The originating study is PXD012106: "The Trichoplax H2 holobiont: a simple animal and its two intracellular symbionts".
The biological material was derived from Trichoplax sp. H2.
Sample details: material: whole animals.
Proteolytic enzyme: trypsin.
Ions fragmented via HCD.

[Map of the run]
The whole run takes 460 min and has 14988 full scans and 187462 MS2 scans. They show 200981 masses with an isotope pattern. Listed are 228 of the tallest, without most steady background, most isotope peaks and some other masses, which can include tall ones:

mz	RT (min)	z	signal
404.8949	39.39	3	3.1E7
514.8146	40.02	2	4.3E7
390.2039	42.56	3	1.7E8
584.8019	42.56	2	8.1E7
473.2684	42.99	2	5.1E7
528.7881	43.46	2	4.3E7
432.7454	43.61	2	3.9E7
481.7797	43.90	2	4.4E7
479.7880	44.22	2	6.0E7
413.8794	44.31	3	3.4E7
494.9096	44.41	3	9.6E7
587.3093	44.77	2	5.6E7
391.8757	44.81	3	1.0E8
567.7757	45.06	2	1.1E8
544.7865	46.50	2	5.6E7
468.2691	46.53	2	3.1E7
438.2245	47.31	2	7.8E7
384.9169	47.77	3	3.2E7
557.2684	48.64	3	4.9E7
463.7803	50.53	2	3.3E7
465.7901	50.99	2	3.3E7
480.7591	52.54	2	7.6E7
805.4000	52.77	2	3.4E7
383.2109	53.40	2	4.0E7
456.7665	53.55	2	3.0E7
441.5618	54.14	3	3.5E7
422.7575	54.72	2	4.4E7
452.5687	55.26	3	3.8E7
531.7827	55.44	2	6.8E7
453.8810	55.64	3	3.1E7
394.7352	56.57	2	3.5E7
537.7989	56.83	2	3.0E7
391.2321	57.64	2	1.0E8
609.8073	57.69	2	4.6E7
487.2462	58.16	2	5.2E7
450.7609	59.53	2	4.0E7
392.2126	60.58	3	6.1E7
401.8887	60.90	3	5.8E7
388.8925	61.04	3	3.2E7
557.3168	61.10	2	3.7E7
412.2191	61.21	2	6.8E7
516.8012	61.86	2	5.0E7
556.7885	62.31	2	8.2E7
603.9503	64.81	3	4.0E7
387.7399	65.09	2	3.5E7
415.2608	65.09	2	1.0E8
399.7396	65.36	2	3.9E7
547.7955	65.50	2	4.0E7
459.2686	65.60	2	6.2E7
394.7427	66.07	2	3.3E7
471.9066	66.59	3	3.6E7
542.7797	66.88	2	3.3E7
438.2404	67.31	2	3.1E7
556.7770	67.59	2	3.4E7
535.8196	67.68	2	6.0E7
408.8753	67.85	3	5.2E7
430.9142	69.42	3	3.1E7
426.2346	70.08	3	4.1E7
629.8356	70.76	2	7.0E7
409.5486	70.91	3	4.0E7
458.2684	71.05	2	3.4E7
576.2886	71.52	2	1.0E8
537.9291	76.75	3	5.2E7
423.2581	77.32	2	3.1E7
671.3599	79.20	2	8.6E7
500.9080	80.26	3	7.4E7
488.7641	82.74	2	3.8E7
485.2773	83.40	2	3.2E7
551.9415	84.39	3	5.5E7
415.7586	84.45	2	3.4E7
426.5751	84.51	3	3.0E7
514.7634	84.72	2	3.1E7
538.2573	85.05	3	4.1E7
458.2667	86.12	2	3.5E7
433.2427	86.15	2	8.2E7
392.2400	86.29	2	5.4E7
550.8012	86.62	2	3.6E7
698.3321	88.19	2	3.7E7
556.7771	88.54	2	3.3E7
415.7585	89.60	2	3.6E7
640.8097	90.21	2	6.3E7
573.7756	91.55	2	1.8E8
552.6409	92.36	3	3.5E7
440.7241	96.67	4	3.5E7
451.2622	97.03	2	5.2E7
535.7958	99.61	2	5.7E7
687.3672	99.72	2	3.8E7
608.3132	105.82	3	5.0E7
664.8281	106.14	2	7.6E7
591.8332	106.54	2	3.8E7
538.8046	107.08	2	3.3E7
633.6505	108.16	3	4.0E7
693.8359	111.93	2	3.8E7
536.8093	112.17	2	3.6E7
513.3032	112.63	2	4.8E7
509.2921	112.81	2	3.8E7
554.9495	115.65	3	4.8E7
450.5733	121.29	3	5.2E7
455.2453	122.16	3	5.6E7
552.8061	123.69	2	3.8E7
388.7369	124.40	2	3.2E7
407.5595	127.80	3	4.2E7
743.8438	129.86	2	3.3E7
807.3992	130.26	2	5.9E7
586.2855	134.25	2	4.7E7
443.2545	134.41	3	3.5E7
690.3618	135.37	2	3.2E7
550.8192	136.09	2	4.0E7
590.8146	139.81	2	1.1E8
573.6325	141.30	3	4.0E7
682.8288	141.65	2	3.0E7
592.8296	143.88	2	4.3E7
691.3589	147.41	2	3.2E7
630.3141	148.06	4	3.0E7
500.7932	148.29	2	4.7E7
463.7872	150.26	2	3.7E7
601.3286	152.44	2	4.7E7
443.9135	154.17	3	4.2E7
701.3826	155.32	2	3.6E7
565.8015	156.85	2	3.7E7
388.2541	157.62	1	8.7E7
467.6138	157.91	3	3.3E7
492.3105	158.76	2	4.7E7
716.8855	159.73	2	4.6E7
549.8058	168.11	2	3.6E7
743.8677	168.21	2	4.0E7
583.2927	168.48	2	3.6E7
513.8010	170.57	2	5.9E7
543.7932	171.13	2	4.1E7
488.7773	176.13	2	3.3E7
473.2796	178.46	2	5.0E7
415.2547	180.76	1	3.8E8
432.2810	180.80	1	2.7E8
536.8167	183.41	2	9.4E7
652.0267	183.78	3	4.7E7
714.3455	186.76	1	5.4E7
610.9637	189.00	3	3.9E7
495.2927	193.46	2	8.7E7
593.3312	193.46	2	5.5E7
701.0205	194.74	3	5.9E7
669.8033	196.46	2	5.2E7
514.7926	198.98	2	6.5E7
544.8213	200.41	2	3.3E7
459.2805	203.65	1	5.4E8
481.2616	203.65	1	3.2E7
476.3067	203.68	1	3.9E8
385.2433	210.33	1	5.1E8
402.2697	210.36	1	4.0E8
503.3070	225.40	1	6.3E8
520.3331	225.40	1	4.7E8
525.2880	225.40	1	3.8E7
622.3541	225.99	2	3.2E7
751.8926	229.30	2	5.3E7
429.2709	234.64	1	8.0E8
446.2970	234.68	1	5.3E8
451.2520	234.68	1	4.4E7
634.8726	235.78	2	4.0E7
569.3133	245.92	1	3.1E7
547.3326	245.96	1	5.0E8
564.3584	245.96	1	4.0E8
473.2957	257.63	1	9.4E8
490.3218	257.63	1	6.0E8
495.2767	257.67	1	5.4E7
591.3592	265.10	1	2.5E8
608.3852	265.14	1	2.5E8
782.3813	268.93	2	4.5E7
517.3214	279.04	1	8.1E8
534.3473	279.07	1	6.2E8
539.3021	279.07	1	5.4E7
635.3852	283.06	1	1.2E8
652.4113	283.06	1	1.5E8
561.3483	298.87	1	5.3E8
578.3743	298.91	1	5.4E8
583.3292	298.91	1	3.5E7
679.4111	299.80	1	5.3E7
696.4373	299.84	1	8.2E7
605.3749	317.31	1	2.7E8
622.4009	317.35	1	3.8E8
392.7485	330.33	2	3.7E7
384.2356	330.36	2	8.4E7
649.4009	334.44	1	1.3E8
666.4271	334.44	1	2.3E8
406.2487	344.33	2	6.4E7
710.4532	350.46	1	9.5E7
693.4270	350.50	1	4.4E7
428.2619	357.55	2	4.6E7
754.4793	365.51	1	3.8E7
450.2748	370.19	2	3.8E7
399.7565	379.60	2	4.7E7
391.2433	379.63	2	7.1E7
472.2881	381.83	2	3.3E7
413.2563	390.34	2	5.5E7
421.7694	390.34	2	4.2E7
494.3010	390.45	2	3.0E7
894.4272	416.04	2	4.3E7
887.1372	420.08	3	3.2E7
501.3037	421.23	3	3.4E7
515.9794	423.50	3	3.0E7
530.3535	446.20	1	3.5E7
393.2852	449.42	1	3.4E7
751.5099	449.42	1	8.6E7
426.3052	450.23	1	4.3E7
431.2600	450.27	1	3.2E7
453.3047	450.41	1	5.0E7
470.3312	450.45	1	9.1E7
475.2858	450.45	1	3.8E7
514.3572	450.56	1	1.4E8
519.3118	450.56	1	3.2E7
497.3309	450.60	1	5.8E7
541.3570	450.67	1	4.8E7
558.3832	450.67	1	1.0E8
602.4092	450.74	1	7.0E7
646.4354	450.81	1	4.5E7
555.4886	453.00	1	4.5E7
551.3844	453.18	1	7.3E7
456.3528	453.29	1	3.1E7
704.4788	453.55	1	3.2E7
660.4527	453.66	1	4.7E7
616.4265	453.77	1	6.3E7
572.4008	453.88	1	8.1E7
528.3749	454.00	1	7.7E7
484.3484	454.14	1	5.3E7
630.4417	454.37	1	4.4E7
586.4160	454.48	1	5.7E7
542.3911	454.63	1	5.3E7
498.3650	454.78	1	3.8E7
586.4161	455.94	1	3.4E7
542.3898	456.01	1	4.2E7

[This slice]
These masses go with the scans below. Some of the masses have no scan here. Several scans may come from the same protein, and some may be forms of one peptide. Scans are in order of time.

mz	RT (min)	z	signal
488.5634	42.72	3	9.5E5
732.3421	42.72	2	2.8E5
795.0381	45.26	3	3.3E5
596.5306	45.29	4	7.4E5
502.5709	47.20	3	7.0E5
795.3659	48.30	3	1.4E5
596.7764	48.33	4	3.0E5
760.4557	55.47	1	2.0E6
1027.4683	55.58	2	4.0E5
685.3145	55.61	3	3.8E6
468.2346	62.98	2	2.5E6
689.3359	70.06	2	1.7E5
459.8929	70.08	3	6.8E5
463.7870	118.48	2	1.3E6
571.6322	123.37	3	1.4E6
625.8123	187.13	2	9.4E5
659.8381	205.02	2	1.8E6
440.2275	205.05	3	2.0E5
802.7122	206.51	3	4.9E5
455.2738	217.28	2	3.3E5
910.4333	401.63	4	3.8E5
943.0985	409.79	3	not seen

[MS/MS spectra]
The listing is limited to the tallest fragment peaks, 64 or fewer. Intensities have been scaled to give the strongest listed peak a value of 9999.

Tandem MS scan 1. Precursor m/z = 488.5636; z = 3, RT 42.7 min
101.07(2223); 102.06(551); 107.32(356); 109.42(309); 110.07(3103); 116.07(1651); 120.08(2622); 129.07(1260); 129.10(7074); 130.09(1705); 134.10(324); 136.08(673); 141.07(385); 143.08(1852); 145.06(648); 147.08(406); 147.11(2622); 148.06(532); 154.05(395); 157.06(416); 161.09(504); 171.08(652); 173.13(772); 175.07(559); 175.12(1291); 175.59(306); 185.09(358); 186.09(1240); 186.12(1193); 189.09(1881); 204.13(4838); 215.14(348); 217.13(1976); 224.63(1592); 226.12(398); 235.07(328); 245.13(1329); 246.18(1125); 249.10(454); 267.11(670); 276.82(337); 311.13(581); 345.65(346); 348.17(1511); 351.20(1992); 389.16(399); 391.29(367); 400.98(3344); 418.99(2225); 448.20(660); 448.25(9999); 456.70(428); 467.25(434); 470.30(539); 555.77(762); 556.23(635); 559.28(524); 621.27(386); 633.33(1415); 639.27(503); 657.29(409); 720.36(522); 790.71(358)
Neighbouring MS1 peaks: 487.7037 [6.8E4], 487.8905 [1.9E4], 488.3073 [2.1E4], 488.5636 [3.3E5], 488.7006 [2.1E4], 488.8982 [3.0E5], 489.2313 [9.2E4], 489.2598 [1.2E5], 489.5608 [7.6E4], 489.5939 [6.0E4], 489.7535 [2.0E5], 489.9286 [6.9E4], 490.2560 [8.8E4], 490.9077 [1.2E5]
What each peak is: {"101.07": "imm(Q)", "102.06": "imm(E)", "110.07": "imm(H)", "120.08": "imm(F)", "129.10": "y1-H2O", "130.09": "y1-NH3", "145.06": "internal-SG", "147.08": "internal-SS-CO", "147.11": "y1", "157.06": "internal-SS-H2O", "161.09": "a2", "171.08": "b2-H2O", "175.07": "internal-SS", "186.09": "internal-GQ", "186.12": "y2-H2O", "189.09": "b2", "204.13": "y2", "217.13": "internal-PF-CO", "224.63": "y4++", "226.12": "internal-QP", "245.13": "internal-PF", "249.10": "internal-EH-H2O", "267.11": "internal-EH", "351.20": "y3", "448.25": "y4", "556.23": "b5", "559.28": "y5-NH3", "633.33": "y6", "639.27": "b6-H2O", "657.29": "b6", "720.36": "y7"}
Assignment: STEHTTSSGQPFGK, probability 99%

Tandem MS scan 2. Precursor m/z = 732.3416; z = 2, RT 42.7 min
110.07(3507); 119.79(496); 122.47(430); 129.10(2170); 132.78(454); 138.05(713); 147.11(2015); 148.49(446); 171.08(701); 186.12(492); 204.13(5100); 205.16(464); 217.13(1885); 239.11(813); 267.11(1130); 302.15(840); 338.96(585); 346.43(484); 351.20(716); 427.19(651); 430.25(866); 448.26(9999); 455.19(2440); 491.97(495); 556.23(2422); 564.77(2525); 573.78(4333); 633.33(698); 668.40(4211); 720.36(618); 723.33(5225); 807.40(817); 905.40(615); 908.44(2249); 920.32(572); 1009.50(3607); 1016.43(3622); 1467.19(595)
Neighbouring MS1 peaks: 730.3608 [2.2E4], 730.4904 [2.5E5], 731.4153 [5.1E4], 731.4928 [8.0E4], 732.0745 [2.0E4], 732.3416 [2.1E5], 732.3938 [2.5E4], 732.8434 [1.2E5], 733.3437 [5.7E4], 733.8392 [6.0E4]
Same neutral mass as scan 1, at another charge and at about the same time. The peaks in common include that scan's b5, y1, y2, y3, y4, y6 and y7.
What each peak is: {"110.07": "imm(H)", "129.10": "y1-H2O", "147.11": "y1", "171.08": "b2-H2O", "186.12": "y2-H2O", "204.13": "y2", "239.11": "internal-HT", "267.11": "internal-EH", "302.15": "internal-PFG", "351.20": "y3", "427.19": "a4", "430.25": "y4-H2O", "448.26": "y4", "455.19": "b4", "556.23": "b5", "564.77": "y11-H2O++", "573.78": "y11++", "633.33": "y6", "720.36": "y7", "723.33": "p-H2O++", "807.40": "y8", "908.44": "y9", "1009.50": "y10", "1016.43": "b10"}
Assignment: STEHTTSSGQPFGK, probability 99%

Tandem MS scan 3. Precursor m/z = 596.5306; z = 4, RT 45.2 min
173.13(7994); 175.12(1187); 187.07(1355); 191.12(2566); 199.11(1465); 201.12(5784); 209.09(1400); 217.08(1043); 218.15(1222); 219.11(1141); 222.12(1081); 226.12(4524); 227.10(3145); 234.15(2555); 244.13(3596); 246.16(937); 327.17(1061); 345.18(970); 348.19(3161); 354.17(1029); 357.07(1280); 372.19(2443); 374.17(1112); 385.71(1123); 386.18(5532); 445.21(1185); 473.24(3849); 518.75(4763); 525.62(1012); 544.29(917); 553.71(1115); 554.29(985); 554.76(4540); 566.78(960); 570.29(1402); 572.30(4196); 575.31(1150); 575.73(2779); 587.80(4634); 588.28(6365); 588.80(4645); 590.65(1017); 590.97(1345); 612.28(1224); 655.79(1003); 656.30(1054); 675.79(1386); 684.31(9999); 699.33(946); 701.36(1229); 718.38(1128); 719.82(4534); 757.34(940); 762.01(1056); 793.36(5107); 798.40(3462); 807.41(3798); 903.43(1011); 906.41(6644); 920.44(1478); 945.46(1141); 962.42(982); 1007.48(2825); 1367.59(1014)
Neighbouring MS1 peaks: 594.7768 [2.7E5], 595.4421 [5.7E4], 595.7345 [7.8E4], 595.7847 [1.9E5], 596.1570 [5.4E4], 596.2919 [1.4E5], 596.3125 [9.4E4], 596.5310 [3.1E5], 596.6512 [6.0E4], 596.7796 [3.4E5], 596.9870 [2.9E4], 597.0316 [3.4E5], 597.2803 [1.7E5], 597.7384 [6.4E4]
What each peak is: {"173.13": "a2", "191.12": "internal-FA-CO", "199.11": "internal-PE-CO", "201.12": "b2", "209.09": "internal-PE-H2O", "217.08": "internal-TD", "219.11": "internal-FA", "226.12": "internal-QP", "227.10": "internal-PE", "234.15": "y2", "244.13": "internal-DK", "327.17": "internal-TDK-H2O", "345.18": "internal-TDK", "348.19": "y3", "372.19": "internal-DKQ", "374.17": "internal-PEF", "445.21": "internal-PEFA", "473.24": "b8++", "554.29": "b5-H2O", "554.76": "y10++", "572.30": "b5", "612.28": "y11++", "655.79": "y12++", "675.79": "y13-NH3++", "684.31": "y13++", "701.36": "y6-NH3", "718.38": "y6", "719.82": "y14++", "762.01": "y21+++", "793.36": "y15++", "798.40": "b7", "906.41": "y17++", "920.44": "y8", "945.46": "b8", "1007.48": "y9", "1367.59": "y13"}
Assignment: VTDKQPEFAGSDTSSDQNKNSK, probability 99%

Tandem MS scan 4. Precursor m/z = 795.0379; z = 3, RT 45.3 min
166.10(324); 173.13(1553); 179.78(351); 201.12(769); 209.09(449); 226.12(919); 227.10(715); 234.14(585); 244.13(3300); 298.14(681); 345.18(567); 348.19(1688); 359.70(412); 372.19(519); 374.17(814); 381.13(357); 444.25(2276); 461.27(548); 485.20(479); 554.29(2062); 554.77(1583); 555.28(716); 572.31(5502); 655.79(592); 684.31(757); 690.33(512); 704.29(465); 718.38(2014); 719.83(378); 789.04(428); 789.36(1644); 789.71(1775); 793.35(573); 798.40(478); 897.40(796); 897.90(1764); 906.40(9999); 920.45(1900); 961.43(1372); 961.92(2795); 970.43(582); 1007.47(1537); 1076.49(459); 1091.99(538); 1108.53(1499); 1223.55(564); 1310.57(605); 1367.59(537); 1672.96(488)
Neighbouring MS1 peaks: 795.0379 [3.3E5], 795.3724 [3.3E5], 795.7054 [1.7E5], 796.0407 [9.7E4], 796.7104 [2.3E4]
The same neutral mass as scan 3, in a different charge state and at about the same time. Shared peaks include scan 3's y9, y10++, y12++, y13, y13++, y14++, y15++ and y17++.
What each peak is: {"173.13": "a2", "201.12": "b2", "209.09": "internal-PE-H2O", "226.12": "internal-QP", "227.10": "internal-PE", "234.14": "y2", "244.13": "internal-DK", "298.14": "b3-H2O", "345.18": "internal-TDK", "348.19": "y3", "359.70": "y6++", "372.19": "internal-DKQ", "374.17": "internal-PEF", "444.25": "b4", "554.29": "b5-H2O", "554.77": "y10++", "555.28": "b5-NH3", "572.31": "b5", "655.79": "y12++", "684.31": "y13++", "718.38": "y6", "719.83": "y14++", "789.04": "p-H2O+++", "789.36": "p-NH3+++", "793.35": "y15++", "798.40": "b7", "897.40": "b17++", "897.90": "y17-NH3++", "906.40": "y17++", "920.45": "y8", "961.43": "y18-H2O++", "961.92": "y18-NH3++", "970.43": "y18++", "1007.47": "y9", "1091.99": "y20++", "1108.53": "y10", "1223.55": "y11", "1310.57": "y12", "1367.59": "y13"}
Assignment: VTDKQPEFAGSDTSSDQNKNSK, probability 99%

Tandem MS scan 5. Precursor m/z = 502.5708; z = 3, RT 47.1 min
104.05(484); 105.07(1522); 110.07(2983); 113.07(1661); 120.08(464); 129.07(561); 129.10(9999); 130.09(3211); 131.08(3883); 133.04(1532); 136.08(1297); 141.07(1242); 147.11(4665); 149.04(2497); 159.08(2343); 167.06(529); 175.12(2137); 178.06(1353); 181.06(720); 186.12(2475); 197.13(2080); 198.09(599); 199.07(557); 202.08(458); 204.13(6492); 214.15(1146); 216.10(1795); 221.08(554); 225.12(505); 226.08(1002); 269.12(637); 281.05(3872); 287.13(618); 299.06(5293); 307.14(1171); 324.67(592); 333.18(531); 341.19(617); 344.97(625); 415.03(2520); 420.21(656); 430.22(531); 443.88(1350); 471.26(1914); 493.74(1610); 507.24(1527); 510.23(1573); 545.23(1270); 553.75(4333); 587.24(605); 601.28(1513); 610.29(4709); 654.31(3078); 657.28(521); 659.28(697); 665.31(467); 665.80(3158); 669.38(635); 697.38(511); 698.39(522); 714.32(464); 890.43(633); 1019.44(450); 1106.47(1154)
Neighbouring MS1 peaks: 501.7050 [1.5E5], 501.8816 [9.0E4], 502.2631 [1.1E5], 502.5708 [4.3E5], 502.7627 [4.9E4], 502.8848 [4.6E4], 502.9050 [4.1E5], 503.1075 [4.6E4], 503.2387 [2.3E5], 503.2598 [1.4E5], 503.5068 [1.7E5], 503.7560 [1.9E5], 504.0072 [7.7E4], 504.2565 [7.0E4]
What each peak is: {"110.07": "imm(H)", "120.08": "imm(F)", "129.10": "y1-H2O", "130.09": "y1-NH3", "131.08": "a2", "141.07": "b2-H2O", "147.11": "y1", "159.08": "b2", "186.12": "y2-H2O", "198.09": "internal-SQ-H2O", "202.08": "internal-SN", "204.13": "y2", "216.10": "internal-SQ", "269.12": "b3-H2O", "287.13": "b3", "333.18": "y3", "420.21": "y4", "507.24": "y5", "510.23": "y9++", "545.23": "y10-NH3++", "553.75": "y10++", "601.28": "y11-H2O++", "610.29": "y11++", "654.31": "y6", "665.31": "y12-H2O++", "665.80": "y12-NH3++", "1019.44": "y9"}
Assignment: ASQLSNNHFSSEGK, probability 99%

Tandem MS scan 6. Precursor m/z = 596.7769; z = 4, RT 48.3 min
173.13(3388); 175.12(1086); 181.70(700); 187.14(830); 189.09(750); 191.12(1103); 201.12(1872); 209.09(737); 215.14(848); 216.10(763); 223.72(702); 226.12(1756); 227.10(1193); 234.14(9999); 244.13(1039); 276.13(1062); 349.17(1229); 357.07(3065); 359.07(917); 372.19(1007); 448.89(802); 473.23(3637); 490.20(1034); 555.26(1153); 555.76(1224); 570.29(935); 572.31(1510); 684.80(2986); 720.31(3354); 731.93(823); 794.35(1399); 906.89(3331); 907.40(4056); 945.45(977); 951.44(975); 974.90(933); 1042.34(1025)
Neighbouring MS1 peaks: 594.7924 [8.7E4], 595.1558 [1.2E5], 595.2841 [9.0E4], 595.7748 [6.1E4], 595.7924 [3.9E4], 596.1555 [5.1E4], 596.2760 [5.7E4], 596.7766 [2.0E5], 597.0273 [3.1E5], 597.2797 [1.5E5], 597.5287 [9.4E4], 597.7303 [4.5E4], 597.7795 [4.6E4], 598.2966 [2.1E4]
Compared with scan 3, this peptide measures about 0.99 Da heavier. Shared peaks include scan 3's b2, b5, b8++ and y2. Moved by the same mass, divided by the ion's charge: that scan's y3 to 349.17, y10++ to 555.26, y13++ to 684.80, y14++ to 720.31, y17++ to 906.89.
What each peak is: {"173.13": "a2", "189.09": "internal-TS", "201.12": "b2", "209.09": "internal-PE-H2O", "216.10": "internal-AGS", "226.12": "internal-QP", "227.10": "internal-PE", "234.14": "y2", "244.13": "internal-DK", "276.13": "internal-FAG", "349.17": "y3", "372.19": "internal-DKQ", "473.23": "b8++", "555.26": "y10++", "555.76": "y10++ isotope", "572.31": "b5", "684.80": "y13++", "720.31": "y14++", "906.89": "y17++", "907.40": "y17++ isotope"}
Assignment: VTDKQPEFAGSDTSSDQNKN[Deamidated]SK, probability 85%

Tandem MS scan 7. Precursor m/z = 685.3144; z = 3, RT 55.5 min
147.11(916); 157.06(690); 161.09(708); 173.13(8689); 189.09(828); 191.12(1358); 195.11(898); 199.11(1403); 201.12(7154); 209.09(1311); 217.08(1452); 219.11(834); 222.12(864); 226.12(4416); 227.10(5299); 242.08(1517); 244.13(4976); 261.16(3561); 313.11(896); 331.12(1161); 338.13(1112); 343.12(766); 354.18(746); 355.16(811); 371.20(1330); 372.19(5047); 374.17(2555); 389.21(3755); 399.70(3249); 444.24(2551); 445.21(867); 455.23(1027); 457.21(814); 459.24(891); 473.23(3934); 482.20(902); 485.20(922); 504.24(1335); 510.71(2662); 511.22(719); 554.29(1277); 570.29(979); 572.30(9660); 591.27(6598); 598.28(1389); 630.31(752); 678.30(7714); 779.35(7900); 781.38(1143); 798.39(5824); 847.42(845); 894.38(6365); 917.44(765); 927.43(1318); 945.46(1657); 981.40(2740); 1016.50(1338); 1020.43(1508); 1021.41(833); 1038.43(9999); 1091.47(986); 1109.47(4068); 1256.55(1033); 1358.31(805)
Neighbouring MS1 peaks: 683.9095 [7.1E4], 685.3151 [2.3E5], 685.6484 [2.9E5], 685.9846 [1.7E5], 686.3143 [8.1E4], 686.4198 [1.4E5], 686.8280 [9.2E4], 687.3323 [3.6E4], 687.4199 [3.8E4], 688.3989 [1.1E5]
Compared with scan 4, the neutral mass is about 329.17 Da lighter. Recurring here: scan 4's b2, b4, b5 and b7. Shifted by that mass, divided by the ion's charge: scan 4's y6 to 389.21 (y3 here), y6++ to 195.11 (y3++ here), y8 to 591.27 (y5 here), y9 to 678.30 (y6 here), y10 to 779.35 (y7 here).
What each peak is: {"147.11": "y1", "161.09": "internal-TS-CO", "173.13": "a2", "189.09": "internal-TS", "191.12": "internal-FA-CO", "195.11": "y3++", "199.11": "internal-PE-CO", "201.12": "b2", "209.09": "internal-PE-H2O", "217.08": "internal-TD", "219.11": "internal-FA", "226.12": "internal-QP", "227.10": "internal-PE", "244.13": "y2-NH3", "261.16": "y2", "313.11": "internal-SDQ-H2O", "331.12": "internal-SDQ", "355.16": "internal-QPE", "371.20": "y3-H2O", "372.19": "y3-NH3", "374.17": "internal-PEF", "389.21": "y3", "399.70": "b7++", "444.24": "b4", "445.21": "internal-PEFA", "473.23": "b8++", "482.20": "y9-H2O++", "504.24": "y4", "510.71": "y10-H2O++", "554.29": "b5-H2O", "572.30": "b5", "591.27": "y5", "678.30": "y6", "779.35": "y7", "781.38": "b7-NH3", "798.39": "b7", "894.38": "y8", "945.46": "b8", "981.40": "y9", "1016.50": "b9", "1020.43": "y10-H2O", "1021.41": "y10-NH3", "1038.43": "y10", "1091.47": "y11-H2O", "1109.47": "y11", "1256.55": "y12"}
Assignment: VTDKQPEFAGSDTSSDQNK, probability 99%

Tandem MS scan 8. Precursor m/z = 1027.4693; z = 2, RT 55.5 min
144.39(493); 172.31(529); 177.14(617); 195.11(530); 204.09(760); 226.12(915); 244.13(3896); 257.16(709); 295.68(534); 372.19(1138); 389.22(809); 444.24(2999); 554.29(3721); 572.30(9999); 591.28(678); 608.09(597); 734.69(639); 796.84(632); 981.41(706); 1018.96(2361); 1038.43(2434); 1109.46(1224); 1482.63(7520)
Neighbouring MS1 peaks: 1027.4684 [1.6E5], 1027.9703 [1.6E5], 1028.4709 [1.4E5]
Same neutral mass as scan 7, in a different charge state and at about the same time. The peaks in common include scan 7's b4, b5, y3, y5, y9, y10 and y11.
What each peak is: {"226.12": "internal-QP", "244.13": "y2-NH3", "257.16": "internal-KQ", "372.19": "y3-NH3", "389.22": "y3", "444.24": "b4", "554.29": "b5-H2O", "572.30": "b5", "591.28": "y5", "796.84": "y15-H2O++", "981.41": "y9", "1018.96": "p-NH3++", "1038.43": "y10", "1109.46": "y11", "1482.63": "y14"}
Assignment: VTDKQPEFAGSDTSSDQNK, probability 90%

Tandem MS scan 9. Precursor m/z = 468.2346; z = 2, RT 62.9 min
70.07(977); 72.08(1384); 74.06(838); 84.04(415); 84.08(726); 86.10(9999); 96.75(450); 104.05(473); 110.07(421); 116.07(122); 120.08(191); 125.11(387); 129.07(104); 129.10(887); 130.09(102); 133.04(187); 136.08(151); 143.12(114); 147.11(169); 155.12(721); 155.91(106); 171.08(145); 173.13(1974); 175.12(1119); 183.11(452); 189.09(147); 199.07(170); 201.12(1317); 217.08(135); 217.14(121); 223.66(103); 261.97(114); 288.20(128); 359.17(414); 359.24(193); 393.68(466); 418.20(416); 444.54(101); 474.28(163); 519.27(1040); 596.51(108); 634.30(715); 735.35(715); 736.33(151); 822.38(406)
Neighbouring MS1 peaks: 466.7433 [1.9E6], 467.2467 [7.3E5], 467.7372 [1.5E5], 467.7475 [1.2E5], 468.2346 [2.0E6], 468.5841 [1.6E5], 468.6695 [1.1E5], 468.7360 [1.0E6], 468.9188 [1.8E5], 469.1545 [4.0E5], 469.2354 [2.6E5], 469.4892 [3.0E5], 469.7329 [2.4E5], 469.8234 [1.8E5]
What each peak is: {"74.06": "imm(T)", "86.10": "imm(L/I)", "133.04": "imm(C(cam))", "171.08": "internal-ST-H2O", "173.13": "a2", "175.12": "y1", "183.11": "b2-H2O", "189.09": "internal-ST", "199.07": "internal-TD-H2O", "201.12": "b2", "217.08": "internal-TD", "288.20": "y2", "359.17": "y6-H2O++", "359.24": "y3", "519.27": "y4", "634.30": "y5", "735.35": "y6", "822.38": "y7"}
Assignment: LSTDC[Carbamidomethyl]AIR, probability 99%

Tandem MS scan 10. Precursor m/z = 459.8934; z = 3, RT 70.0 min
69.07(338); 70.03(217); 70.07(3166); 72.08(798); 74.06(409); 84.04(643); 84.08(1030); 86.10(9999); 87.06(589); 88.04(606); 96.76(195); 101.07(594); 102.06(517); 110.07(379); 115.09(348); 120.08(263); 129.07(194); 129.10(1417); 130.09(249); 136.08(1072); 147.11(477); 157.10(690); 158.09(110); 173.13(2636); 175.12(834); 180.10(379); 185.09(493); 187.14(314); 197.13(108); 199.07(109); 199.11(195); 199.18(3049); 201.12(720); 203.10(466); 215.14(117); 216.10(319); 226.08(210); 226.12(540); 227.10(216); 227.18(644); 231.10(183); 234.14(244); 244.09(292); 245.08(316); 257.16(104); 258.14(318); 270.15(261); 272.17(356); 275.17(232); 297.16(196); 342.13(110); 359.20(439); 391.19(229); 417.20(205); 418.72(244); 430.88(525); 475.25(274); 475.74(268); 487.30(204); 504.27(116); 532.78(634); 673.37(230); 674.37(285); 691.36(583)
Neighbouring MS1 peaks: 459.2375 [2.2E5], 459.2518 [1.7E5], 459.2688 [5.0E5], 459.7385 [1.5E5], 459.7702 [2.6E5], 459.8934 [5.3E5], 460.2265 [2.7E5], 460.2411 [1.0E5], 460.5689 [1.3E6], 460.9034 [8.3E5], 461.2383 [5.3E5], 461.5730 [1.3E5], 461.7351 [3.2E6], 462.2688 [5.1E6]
What each peak is: {"70.07": "imm(P)", "84.04": "imm(E-H2O)", "84.08": "imm(K-NH3)", "86.10": "imm(L/I)", "88.04": "imm(D)", "102.06": "imm(E)", "136.08": "imm(Y)", "157.10": "a2", "158.09": "y1-NH3", "175.12": "y1", "185.09": "b2", "199.11": "internal-PE-CO", "227.10": "internal-PE", "245.08": "internal-ED", "272.17": "y2", "342.13": "internal-PED", "359.20": "y3", "418.72": "y7++", "430.88": "y11+++", "475.25": "y8++", "487.30": "y4", "532.78": "y9++", "673.37": "y6"}
Assignment: SPEDLYADKSPR, probability 99%

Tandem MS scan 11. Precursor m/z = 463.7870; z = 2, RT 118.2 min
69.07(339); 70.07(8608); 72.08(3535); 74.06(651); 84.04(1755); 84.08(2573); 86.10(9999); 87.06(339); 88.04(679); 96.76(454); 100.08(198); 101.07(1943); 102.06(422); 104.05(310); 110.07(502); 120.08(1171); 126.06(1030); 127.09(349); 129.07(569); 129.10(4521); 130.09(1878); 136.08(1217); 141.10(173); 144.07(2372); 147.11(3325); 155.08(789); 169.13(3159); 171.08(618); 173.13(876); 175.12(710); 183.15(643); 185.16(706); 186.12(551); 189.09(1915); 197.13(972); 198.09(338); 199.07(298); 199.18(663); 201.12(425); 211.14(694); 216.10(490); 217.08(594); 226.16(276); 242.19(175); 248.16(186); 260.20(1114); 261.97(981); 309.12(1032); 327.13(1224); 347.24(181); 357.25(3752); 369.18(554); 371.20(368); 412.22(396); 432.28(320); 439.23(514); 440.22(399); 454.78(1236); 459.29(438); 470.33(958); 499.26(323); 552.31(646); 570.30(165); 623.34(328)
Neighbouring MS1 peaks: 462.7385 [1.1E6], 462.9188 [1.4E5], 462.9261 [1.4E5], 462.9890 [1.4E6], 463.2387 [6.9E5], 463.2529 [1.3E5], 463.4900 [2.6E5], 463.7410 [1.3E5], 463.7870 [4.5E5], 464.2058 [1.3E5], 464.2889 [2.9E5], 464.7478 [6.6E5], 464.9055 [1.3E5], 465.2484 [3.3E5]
What each peak is: {"70.07": "imm(P)", "84.04": "imm(Q-NH3)", "84.08": "imm(K-NH3)", "86.10": "imm(L/I)", "101.07": "a1", "129.10": "y1-H2O", "130.09": "y1-NH3", "147.11": "y1", "183.15": "internal-IP-CO", "198.09": "b2-H2O", "199.07": "b2-NH3", "211.14": "internal-IP", "216.10": "b2", "242.19": "y2-H2O", "260.20": "y2", "327.13": "b3-NH3", "357.25": "y3", "439.23": "b4-H2O", "440.22": "b4-NH3", "454.78": "p-H2O++", "470.33": "y4", "552.31": "b5-H2O"}
Assignment: QSQIIPLK, probability 99%

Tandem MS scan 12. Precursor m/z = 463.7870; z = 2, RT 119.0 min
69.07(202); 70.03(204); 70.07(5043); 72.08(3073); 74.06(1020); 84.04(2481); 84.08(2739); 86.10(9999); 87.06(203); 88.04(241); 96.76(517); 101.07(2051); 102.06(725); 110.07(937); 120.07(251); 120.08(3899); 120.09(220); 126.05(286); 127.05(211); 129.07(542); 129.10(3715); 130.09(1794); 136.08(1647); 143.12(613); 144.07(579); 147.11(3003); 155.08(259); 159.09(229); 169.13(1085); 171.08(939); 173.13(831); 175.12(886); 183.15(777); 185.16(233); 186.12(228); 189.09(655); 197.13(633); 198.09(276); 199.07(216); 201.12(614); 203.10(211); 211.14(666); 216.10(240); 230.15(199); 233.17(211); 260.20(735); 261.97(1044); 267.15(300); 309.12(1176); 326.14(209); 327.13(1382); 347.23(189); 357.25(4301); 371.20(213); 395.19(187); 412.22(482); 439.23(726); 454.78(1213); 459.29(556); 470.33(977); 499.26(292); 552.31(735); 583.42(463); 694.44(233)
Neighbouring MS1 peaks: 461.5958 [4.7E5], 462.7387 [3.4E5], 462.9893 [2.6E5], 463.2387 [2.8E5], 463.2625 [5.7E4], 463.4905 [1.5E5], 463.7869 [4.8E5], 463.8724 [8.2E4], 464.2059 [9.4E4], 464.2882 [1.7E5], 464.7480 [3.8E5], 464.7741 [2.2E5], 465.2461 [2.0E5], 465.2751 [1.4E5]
The same precursor as scan 11. Recurring here: scan 11's b2, y1, y2, y3 and y4.
What each peak is: {"70.07": "imm(P)", "84.04": "imm(Q-NH3)", "84.08": "imm(K-NH3)", "86.10": "imm(L/I)", "101.07": "a1", "129.10": "y1-H2O", "130.09": "y1-NH3", "147.11": "y1", "183.15": "internal-IP-CO", "198.09": "b2-H2O", "199.07": "b2-NH3", "211.14": "internal-IP", "216.10": "b2", "260.20": "y2", "326.14": "b3-H2O", "327.13": "b3-NH3", "357.25": "y3", "439.23": "b4-H2O", "454.78": "p-H2O++", "470.33": "y4", "552.31": "b5-H2O", "583.42": "y5", "694.44": "y6-NH3"}
Assignment: QSQIIPLK, probability 99%

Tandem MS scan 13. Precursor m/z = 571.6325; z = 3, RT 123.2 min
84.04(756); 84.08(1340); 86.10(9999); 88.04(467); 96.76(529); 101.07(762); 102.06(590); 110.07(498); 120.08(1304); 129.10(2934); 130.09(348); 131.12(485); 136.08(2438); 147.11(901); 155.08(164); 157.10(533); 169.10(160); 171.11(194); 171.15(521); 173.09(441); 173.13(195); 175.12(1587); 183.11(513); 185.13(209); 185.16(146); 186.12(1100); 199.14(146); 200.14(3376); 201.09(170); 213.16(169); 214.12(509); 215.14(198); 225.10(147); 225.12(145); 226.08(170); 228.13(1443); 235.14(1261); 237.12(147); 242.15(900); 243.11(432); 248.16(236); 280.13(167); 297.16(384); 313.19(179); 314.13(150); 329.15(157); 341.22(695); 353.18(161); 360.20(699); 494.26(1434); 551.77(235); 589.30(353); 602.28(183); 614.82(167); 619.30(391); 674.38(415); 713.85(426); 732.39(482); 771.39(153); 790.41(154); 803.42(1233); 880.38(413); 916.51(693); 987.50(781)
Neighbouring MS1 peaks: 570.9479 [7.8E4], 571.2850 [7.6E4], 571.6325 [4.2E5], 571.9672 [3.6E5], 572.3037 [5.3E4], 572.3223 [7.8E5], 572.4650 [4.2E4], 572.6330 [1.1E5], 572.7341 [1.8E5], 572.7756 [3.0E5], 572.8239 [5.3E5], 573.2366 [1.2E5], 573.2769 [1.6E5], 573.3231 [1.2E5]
What each peak is: {"84.04": "imm(E-H2O)", "84.08": "imm(K-NH3)", "86.10": "imm(L/I)", "88.04": "imm(D)", "101.07": "imm(Q)", "102.06": "imm(E)", "129.10": "a2", "157.10": "b2", "175.12": "y1", "185.16": "internal-VI-CO", "186.12": "internal-NV-CO", "200.14": "y3-NH3++", "213.16": "internal-VI", "214.12": "internal-NV", "242.15": "internal-IQ", "243.11": "internal-QN", "314.13": "internal-DPT", "329.15": "internal-NVD", "341.22": "internal-VIQ", "494.26": "y8++", "551.77": "y9++", "674.38": "y5", "713.85": "y12-NH3++", "771.39": "y6-H2O", "987.50": "y8"}
Assignment: GVIQNVDPTDEEIKR, probability 90%

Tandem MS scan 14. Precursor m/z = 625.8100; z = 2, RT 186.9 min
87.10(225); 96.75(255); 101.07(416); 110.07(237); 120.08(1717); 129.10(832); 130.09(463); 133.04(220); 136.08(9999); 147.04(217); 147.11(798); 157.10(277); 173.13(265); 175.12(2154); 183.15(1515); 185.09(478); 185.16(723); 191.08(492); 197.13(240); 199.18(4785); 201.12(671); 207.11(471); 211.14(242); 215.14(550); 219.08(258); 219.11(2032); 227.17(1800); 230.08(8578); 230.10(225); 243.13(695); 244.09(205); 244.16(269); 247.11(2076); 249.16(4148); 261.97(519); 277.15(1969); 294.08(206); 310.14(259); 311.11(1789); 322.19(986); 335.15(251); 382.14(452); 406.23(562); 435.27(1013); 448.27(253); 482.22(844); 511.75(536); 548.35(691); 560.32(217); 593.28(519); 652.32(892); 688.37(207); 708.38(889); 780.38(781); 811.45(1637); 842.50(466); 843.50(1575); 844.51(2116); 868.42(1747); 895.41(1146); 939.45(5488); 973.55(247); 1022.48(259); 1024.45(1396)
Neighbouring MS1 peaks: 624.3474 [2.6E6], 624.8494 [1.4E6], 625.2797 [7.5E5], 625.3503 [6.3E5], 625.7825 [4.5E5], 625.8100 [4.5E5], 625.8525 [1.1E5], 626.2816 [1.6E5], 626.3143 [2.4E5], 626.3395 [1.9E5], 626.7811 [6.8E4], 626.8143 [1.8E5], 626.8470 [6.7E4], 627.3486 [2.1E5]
What each peak is: {"101.07": "imm(Q)", "120.08": "imm(F)", "133.04": "imm(C(cam))", "175.12": "y1", "199.18": "a2", "227.17": "b2", "335.15": "y2", "482.22": "y3", "652.32": "y5", "780.38": "y6", "895.41": "y7", "1024.45": "y8"}
Assignment: LLEDQGLFC[Carbamidomethyl]R, probability 90%
Another precursor seems to contribute: YM[Oxidation]AC[Carbamidomethyl]C[Carbamidomethyl]LLFR, charge 2, m/z 625.28; its peaks: b2 311.11, y2 322.19, b3 382.14, y3 435.27, y4 548.35, y5 708.38, y6 868.42, y7 939.45

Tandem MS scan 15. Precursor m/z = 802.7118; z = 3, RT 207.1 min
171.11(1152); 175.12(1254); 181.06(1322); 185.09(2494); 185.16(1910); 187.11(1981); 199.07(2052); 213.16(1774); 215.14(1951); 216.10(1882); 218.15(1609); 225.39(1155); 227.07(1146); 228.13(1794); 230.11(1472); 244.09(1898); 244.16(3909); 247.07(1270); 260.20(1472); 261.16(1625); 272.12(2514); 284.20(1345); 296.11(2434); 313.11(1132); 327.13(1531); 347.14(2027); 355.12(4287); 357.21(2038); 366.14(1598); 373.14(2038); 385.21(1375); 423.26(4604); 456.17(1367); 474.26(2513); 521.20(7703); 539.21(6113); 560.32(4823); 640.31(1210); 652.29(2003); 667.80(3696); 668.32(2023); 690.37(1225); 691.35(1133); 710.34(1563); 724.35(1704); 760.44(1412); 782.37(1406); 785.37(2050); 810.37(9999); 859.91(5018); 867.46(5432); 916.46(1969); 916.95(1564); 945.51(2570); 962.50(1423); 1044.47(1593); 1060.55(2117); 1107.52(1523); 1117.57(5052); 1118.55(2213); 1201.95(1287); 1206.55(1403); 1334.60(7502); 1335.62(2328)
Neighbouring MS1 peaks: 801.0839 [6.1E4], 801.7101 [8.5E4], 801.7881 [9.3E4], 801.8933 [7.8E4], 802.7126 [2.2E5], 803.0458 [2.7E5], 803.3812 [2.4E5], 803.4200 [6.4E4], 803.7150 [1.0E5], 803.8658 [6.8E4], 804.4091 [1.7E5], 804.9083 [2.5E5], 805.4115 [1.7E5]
What each peak is: {"227.07": "b2-H2O", "230.11": "internal-GAT", "260.20": "y2", "272.12": "internal-VGD", "355.12": "b3-H2O", "373.14": "b3", "385.21": "internal-LVGD", "423.26": "y3", "456.17": "b4-H2O", "560.32": "y4", "667.80": "y13++", "724.35": "y14++", "760.44": "y6", "810.37": "y16++", "859.91": "y17++", "916.46": "y18++", "945.51": "y9", "1060.55": "y10", "1117.57": "y11", "1334.60": "y13"}
Assignment: EDQTTLVGDIGC[Carbamidomethyl]GDGGATVHYLK, probability 99%

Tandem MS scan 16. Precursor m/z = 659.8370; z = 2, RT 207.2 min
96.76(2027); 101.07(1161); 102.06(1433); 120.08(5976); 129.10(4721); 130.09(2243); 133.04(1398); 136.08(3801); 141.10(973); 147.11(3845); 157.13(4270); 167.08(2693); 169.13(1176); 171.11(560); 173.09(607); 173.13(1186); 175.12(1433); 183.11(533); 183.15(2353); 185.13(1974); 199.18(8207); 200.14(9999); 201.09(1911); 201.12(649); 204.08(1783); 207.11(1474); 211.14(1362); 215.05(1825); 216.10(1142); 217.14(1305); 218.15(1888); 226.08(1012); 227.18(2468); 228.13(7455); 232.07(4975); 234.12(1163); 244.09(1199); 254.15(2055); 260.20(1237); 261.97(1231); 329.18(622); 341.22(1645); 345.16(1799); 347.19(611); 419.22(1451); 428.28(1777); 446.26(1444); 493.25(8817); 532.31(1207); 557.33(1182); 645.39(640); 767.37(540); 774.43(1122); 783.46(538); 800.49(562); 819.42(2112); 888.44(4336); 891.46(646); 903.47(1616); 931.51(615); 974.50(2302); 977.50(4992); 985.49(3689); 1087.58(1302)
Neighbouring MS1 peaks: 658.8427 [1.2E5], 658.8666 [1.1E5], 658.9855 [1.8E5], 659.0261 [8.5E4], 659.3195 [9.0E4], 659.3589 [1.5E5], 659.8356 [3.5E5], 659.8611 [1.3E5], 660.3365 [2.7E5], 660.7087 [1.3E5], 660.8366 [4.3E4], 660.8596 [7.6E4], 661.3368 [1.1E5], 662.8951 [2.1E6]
What each peak is: {"102.06": "imm(E)", "129.10": "y1-H2O", "130.09": "y1-NH3", "133.04": "imm(C(cam))", "147.11": "y1", "200.14": "y2-H2O", "201.12": "y2-NH3", "204.08": "a2", "218.15": "y2", "232.07": "b2", "345.16": "b3", "419.22": "y4", "532.31": "y5", "645.39": "y6", "774.43": "y7", "903.47": "y8", "974.50": "y9", "1087.58": "y10"}
Assignment: AC[Carbamidomethyl]LAEEILSNAK, probability 99%

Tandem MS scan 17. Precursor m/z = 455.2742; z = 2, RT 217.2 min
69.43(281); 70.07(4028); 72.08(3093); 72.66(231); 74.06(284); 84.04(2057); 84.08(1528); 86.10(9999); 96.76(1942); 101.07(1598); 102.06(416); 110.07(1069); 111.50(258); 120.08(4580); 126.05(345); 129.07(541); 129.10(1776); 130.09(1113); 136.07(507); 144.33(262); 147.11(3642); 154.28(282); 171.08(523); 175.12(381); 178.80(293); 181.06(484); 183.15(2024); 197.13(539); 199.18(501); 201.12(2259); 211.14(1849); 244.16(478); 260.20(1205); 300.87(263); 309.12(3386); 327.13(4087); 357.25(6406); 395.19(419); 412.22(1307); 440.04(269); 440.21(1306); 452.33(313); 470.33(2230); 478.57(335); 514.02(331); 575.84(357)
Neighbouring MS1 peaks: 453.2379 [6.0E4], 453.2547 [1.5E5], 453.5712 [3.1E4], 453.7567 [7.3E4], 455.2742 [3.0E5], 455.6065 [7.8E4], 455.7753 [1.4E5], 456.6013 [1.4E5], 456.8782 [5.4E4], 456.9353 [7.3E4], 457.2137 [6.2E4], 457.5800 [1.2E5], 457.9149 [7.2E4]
Against scan 11, the neutral mass is about 17.03 Da lighter. Recurring here: that scan's y1, y2, y3 and y4.
What each peak is: {"70.07": "imm(P)", "84.04": "a1", "84.08": "imm(K-NH3)", "86.10": "imm(L/I)", "101.07": "imm(Q)", "129.10": "y1-H2O", "130.09": "y1-NH3", "147.11": "y1", "171.08": "a2", "181.06": "b2-H2O", "183.15": "internal-IP-CO", "211.14": "internal-IP", "260.20": "y2", "309.12": "b3-H2O", "327.13": "b3", "357.25": "y3", "412.22": "a4", "440.21": "b4", "470.33": "y4"}
Assignment: [Gln->pyro-Glu]-QSQIIPLK, probability 99%

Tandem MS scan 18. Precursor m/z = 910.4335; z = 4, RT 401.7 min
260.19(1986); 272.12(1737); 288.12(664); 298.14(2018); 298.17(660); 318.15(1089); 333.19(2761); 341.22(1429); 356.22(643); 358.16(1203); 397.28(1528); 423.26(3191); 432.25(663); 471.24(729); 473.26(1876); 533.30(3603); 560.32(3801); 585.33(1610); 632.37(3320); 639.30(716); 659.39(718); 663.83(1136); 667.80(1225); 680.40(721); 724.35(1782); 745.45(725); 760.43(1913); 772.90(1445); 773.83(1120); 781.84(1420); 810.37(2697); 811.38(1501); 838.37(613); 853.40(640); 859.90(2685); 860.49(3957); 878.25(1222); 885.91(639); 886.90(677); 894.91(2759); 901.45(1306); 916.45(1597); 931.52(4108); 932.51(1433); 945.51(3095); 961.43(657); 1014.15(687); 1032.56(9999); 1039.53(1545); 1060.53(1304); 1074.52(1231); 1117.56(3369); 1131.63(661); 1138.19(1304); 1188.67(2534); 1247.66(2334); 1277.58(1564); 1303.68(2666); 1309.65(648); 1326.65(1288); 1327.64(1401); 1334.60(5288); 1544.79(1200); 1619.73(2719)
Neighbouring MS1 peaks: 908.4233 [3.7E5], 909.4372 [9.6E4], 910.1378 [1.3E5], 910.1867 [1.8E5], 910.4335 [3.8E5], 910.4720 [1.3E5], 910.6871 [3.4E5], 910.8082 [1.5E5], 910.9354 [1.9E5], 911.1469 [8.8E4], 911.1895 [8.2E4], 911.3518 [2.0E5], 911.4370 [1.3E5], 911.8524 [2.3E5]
What each peak is: {"260.19": "y2", "272.12": "internal-VGD", "356.22": "b3", "358.16": "internal-LED", "423.26": "y3", "471.24": "b4", "473.26": "y9++", "560.32": "y4", "639.30": "y12++", "659.39": "y5", "667.80": "y13++", "724.35": "y14++", "760.43": "y6", "810.37": "y16++", "853.40": "b14++", "859.90": "y17++", "894.91": "b15-H2O++", "916.45": "y18++", "945.51": "y9", "1060.53": "y10", "1117.56": "y11", "1277.58": "y12", "1334.60": "y13", "1619.73": "y16"}
Assignment: LLEDQGLFC[Carbamidomethyl]REDQTTLVGDIGC[Carbamidomethyl]GDGGATVHYLK picked at isotope +1, probability 55%; LLEDQGLFC[Carbamidomethyl]REDQ[Deamidated]TTLVGDIGC[Carbamidomethyl]GDGGATVHYLK, probability 10%; LLEDQ[Deamidated]GLFC[Carbamidomethyl]REDQTTLVGDIGC[Carbamidomethyl]GDGGATVHYLK, probability 10%; LLEDQGLFC[Carbamidomethyl]R[Deamidated]EDQTTLVGDIGC[Carbamidomethyl]GDGGATVHYLK, probability 10%

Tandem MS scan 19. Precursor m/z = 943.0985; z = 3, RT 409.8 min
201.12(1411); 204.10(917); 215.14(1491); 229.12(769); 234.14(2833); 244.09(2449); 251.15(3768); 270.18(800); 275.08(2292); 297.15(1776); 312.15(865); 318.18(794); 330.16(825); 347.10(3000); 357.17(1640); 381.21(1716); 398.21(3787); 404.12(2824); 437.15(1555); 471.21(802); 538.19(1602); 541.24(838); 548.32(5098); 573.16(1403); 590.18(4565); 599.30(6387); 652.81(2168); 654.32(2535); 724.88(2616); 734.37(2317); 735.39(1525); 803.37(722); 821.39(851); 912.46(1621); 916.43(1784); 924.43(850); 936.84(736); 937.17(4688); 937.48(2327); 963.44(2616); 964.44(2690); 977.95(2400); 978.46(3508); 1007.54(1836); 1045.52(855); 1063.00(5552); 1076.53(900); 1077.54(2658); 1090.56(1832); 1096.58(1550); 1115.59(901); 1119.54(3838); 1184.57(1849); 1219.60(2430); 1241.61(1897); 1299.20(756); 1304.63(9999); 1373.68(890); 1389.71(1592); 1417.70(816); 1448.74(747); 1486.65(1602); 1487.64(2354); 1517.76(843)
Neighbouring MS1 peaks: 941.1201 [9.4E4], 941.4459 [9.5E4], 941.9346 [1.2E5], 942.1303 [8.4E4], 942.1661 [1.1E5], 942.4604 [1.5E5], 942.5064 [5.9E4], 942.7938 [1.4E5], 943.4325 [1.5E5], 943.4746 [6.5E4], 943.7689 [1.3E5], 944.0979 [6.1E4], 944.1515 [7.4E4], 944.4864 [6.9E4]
What each peak is: {"234.14": "y2", "347.10": "b3", "357.17": "internal-NEL", "381.21": "y3", "404.12": "internal-C[Carbamidomethyl]NE", "437.15": "internal-C[Carbamidomethyl]FE", "538.19": "internal-TC[Carbamidomethyl]FE", "541.24": "y4", "573.16": "b5-NH3", "590.18": "b5", "652.81": "y10++", "654.32": "y5", "977.95": "y15++", "978.46": "y15++ isotope", "1063.00": "y17++", "1119.54": "y18++", "1304.63": "y10", "1417.70": "y11"}
Assignment: DAC[Carbamidomethyl]NELGLTC[Carbamidomethyl]FEIPYKFDLC[Carbamidomethyl]FSK, probability 99%

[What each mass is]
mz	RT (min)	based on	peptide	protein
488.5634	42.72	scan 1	STEHTTSSGQPFGK	Uncharacterized protein (B3S4D2)
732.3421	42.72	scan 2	STEHTTSSGQPFGK	Uncharacterized protein (B3S4D2)
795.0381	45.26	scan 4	VTDKQPEFAGSDTSSDQNKNSK	Methyltransferase domain-containing protein (B3SAP8)
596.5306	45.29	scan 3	VTDKQPEFAGSDTSSDQNKNSK	Methyltransferase domain-containing protein (B3SAP8)
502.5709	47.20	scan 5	ASQLSNNHFSSEGK	Uncharacterized protein (B3S4D2)
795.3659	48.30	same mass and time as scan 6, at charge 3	VTDKQPEFAGSDTSSDQNKN[Deamidated]SK	Methyltransferase domain-containing protein (B3SAP8)
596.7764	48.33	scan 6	VTDKQPEFAGSDTSSDQNKN[Deamidated]SK	Methyltransferase domain-containing protein (B3SAP8)
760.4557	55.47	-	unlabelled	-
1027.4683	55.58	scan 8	VTDKQPEFAGSDTSSDQNK	Methyltransferase domain-containing protein (B3SAP8)
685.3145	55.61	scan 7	VTDKQPEFAGSDTSSDQNK	Methyltransferase domain-containing protein (B3SAP8)
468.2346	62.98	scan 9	LSTDC[Carbamidomethyl]AIR	Methyltransferase domain-containing protein (B3SAP8)
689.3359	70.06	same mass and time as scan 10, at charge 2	SPEDLYADKSPR	Methyltransferase domain-containing protein (B3SAP8)
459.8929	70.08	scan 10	SPEDLYADKSPR	Methyltransferase domain-containing protein (B3SAP8)
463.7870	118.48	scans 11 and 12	QSQIIPLK	Methyltransferase domain-containing protein (B3SAP8)
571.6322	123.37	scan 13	GVIQNVDPTDEEIKR	Methyltransferase domain-containing protein (B3SAP8)
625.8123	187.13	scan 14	LLEDQGLFC[Carbamidomethyl]R	Methyltransferase domain-containing protein (B3SAP8)
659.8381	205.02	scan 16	AC[Carbamidomethyl]LAEEILSNAK	Methyltransferase domain-containing protein (B3SAP8)
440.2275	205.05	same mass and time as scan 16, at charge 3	AC[Carbamidomethyl]LAEEILSNAK	Methyltransferase domain-containing protein (B3SAP8)
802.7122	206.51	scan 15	EDQTTLVGDIGC[Carbamidomethyl]GDGGATVHYLK	Methyltransferase domain-containing protein (B3SAP8)
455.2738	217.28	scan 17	[Gln->pyro-Glu]-QSQIIPLK	Methyltransferase domain-containing protein (B3SAP8)
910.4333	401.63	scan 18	LLEDQGLFC[Carbamidomethyl]REDQTTLVGDIGC[Carbamidomethyl]GDGGATVHYLK picked at isotope +1 (modification uncertain)	Methyltransferase domain-containing protein (B3SAP8)
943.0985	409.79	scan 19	DAC[Carbamidomethyl]NELGLTC[Carbamidomethyl]FEIPYKFDLC[Carbamidomethyl]FSK	Methyltransferase domain-containing protein (B3SAP8)

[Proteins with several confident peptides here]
- Scans 1, 2 and 5: 2 peptides of Uncharacterized protein (TRIADDRAFT_59043, B3S4D2, Trichoplax adhaerens). These scans cover residues 135-148 and 343-356 of its 485 residues.
- Scans 3, 4, 6, 7, 8, 9, 10, 11, 12, 13, 14, 15, 16, 17, 18 and 19: 11 peptides of Methyltransferase domain-containing protein (TRIADDRAFT_61335, B3SAP8, Trichoplax adhaerens). These scans cover residues 40-72, 84-125, 220-265 and 303-314 of its 368 residues.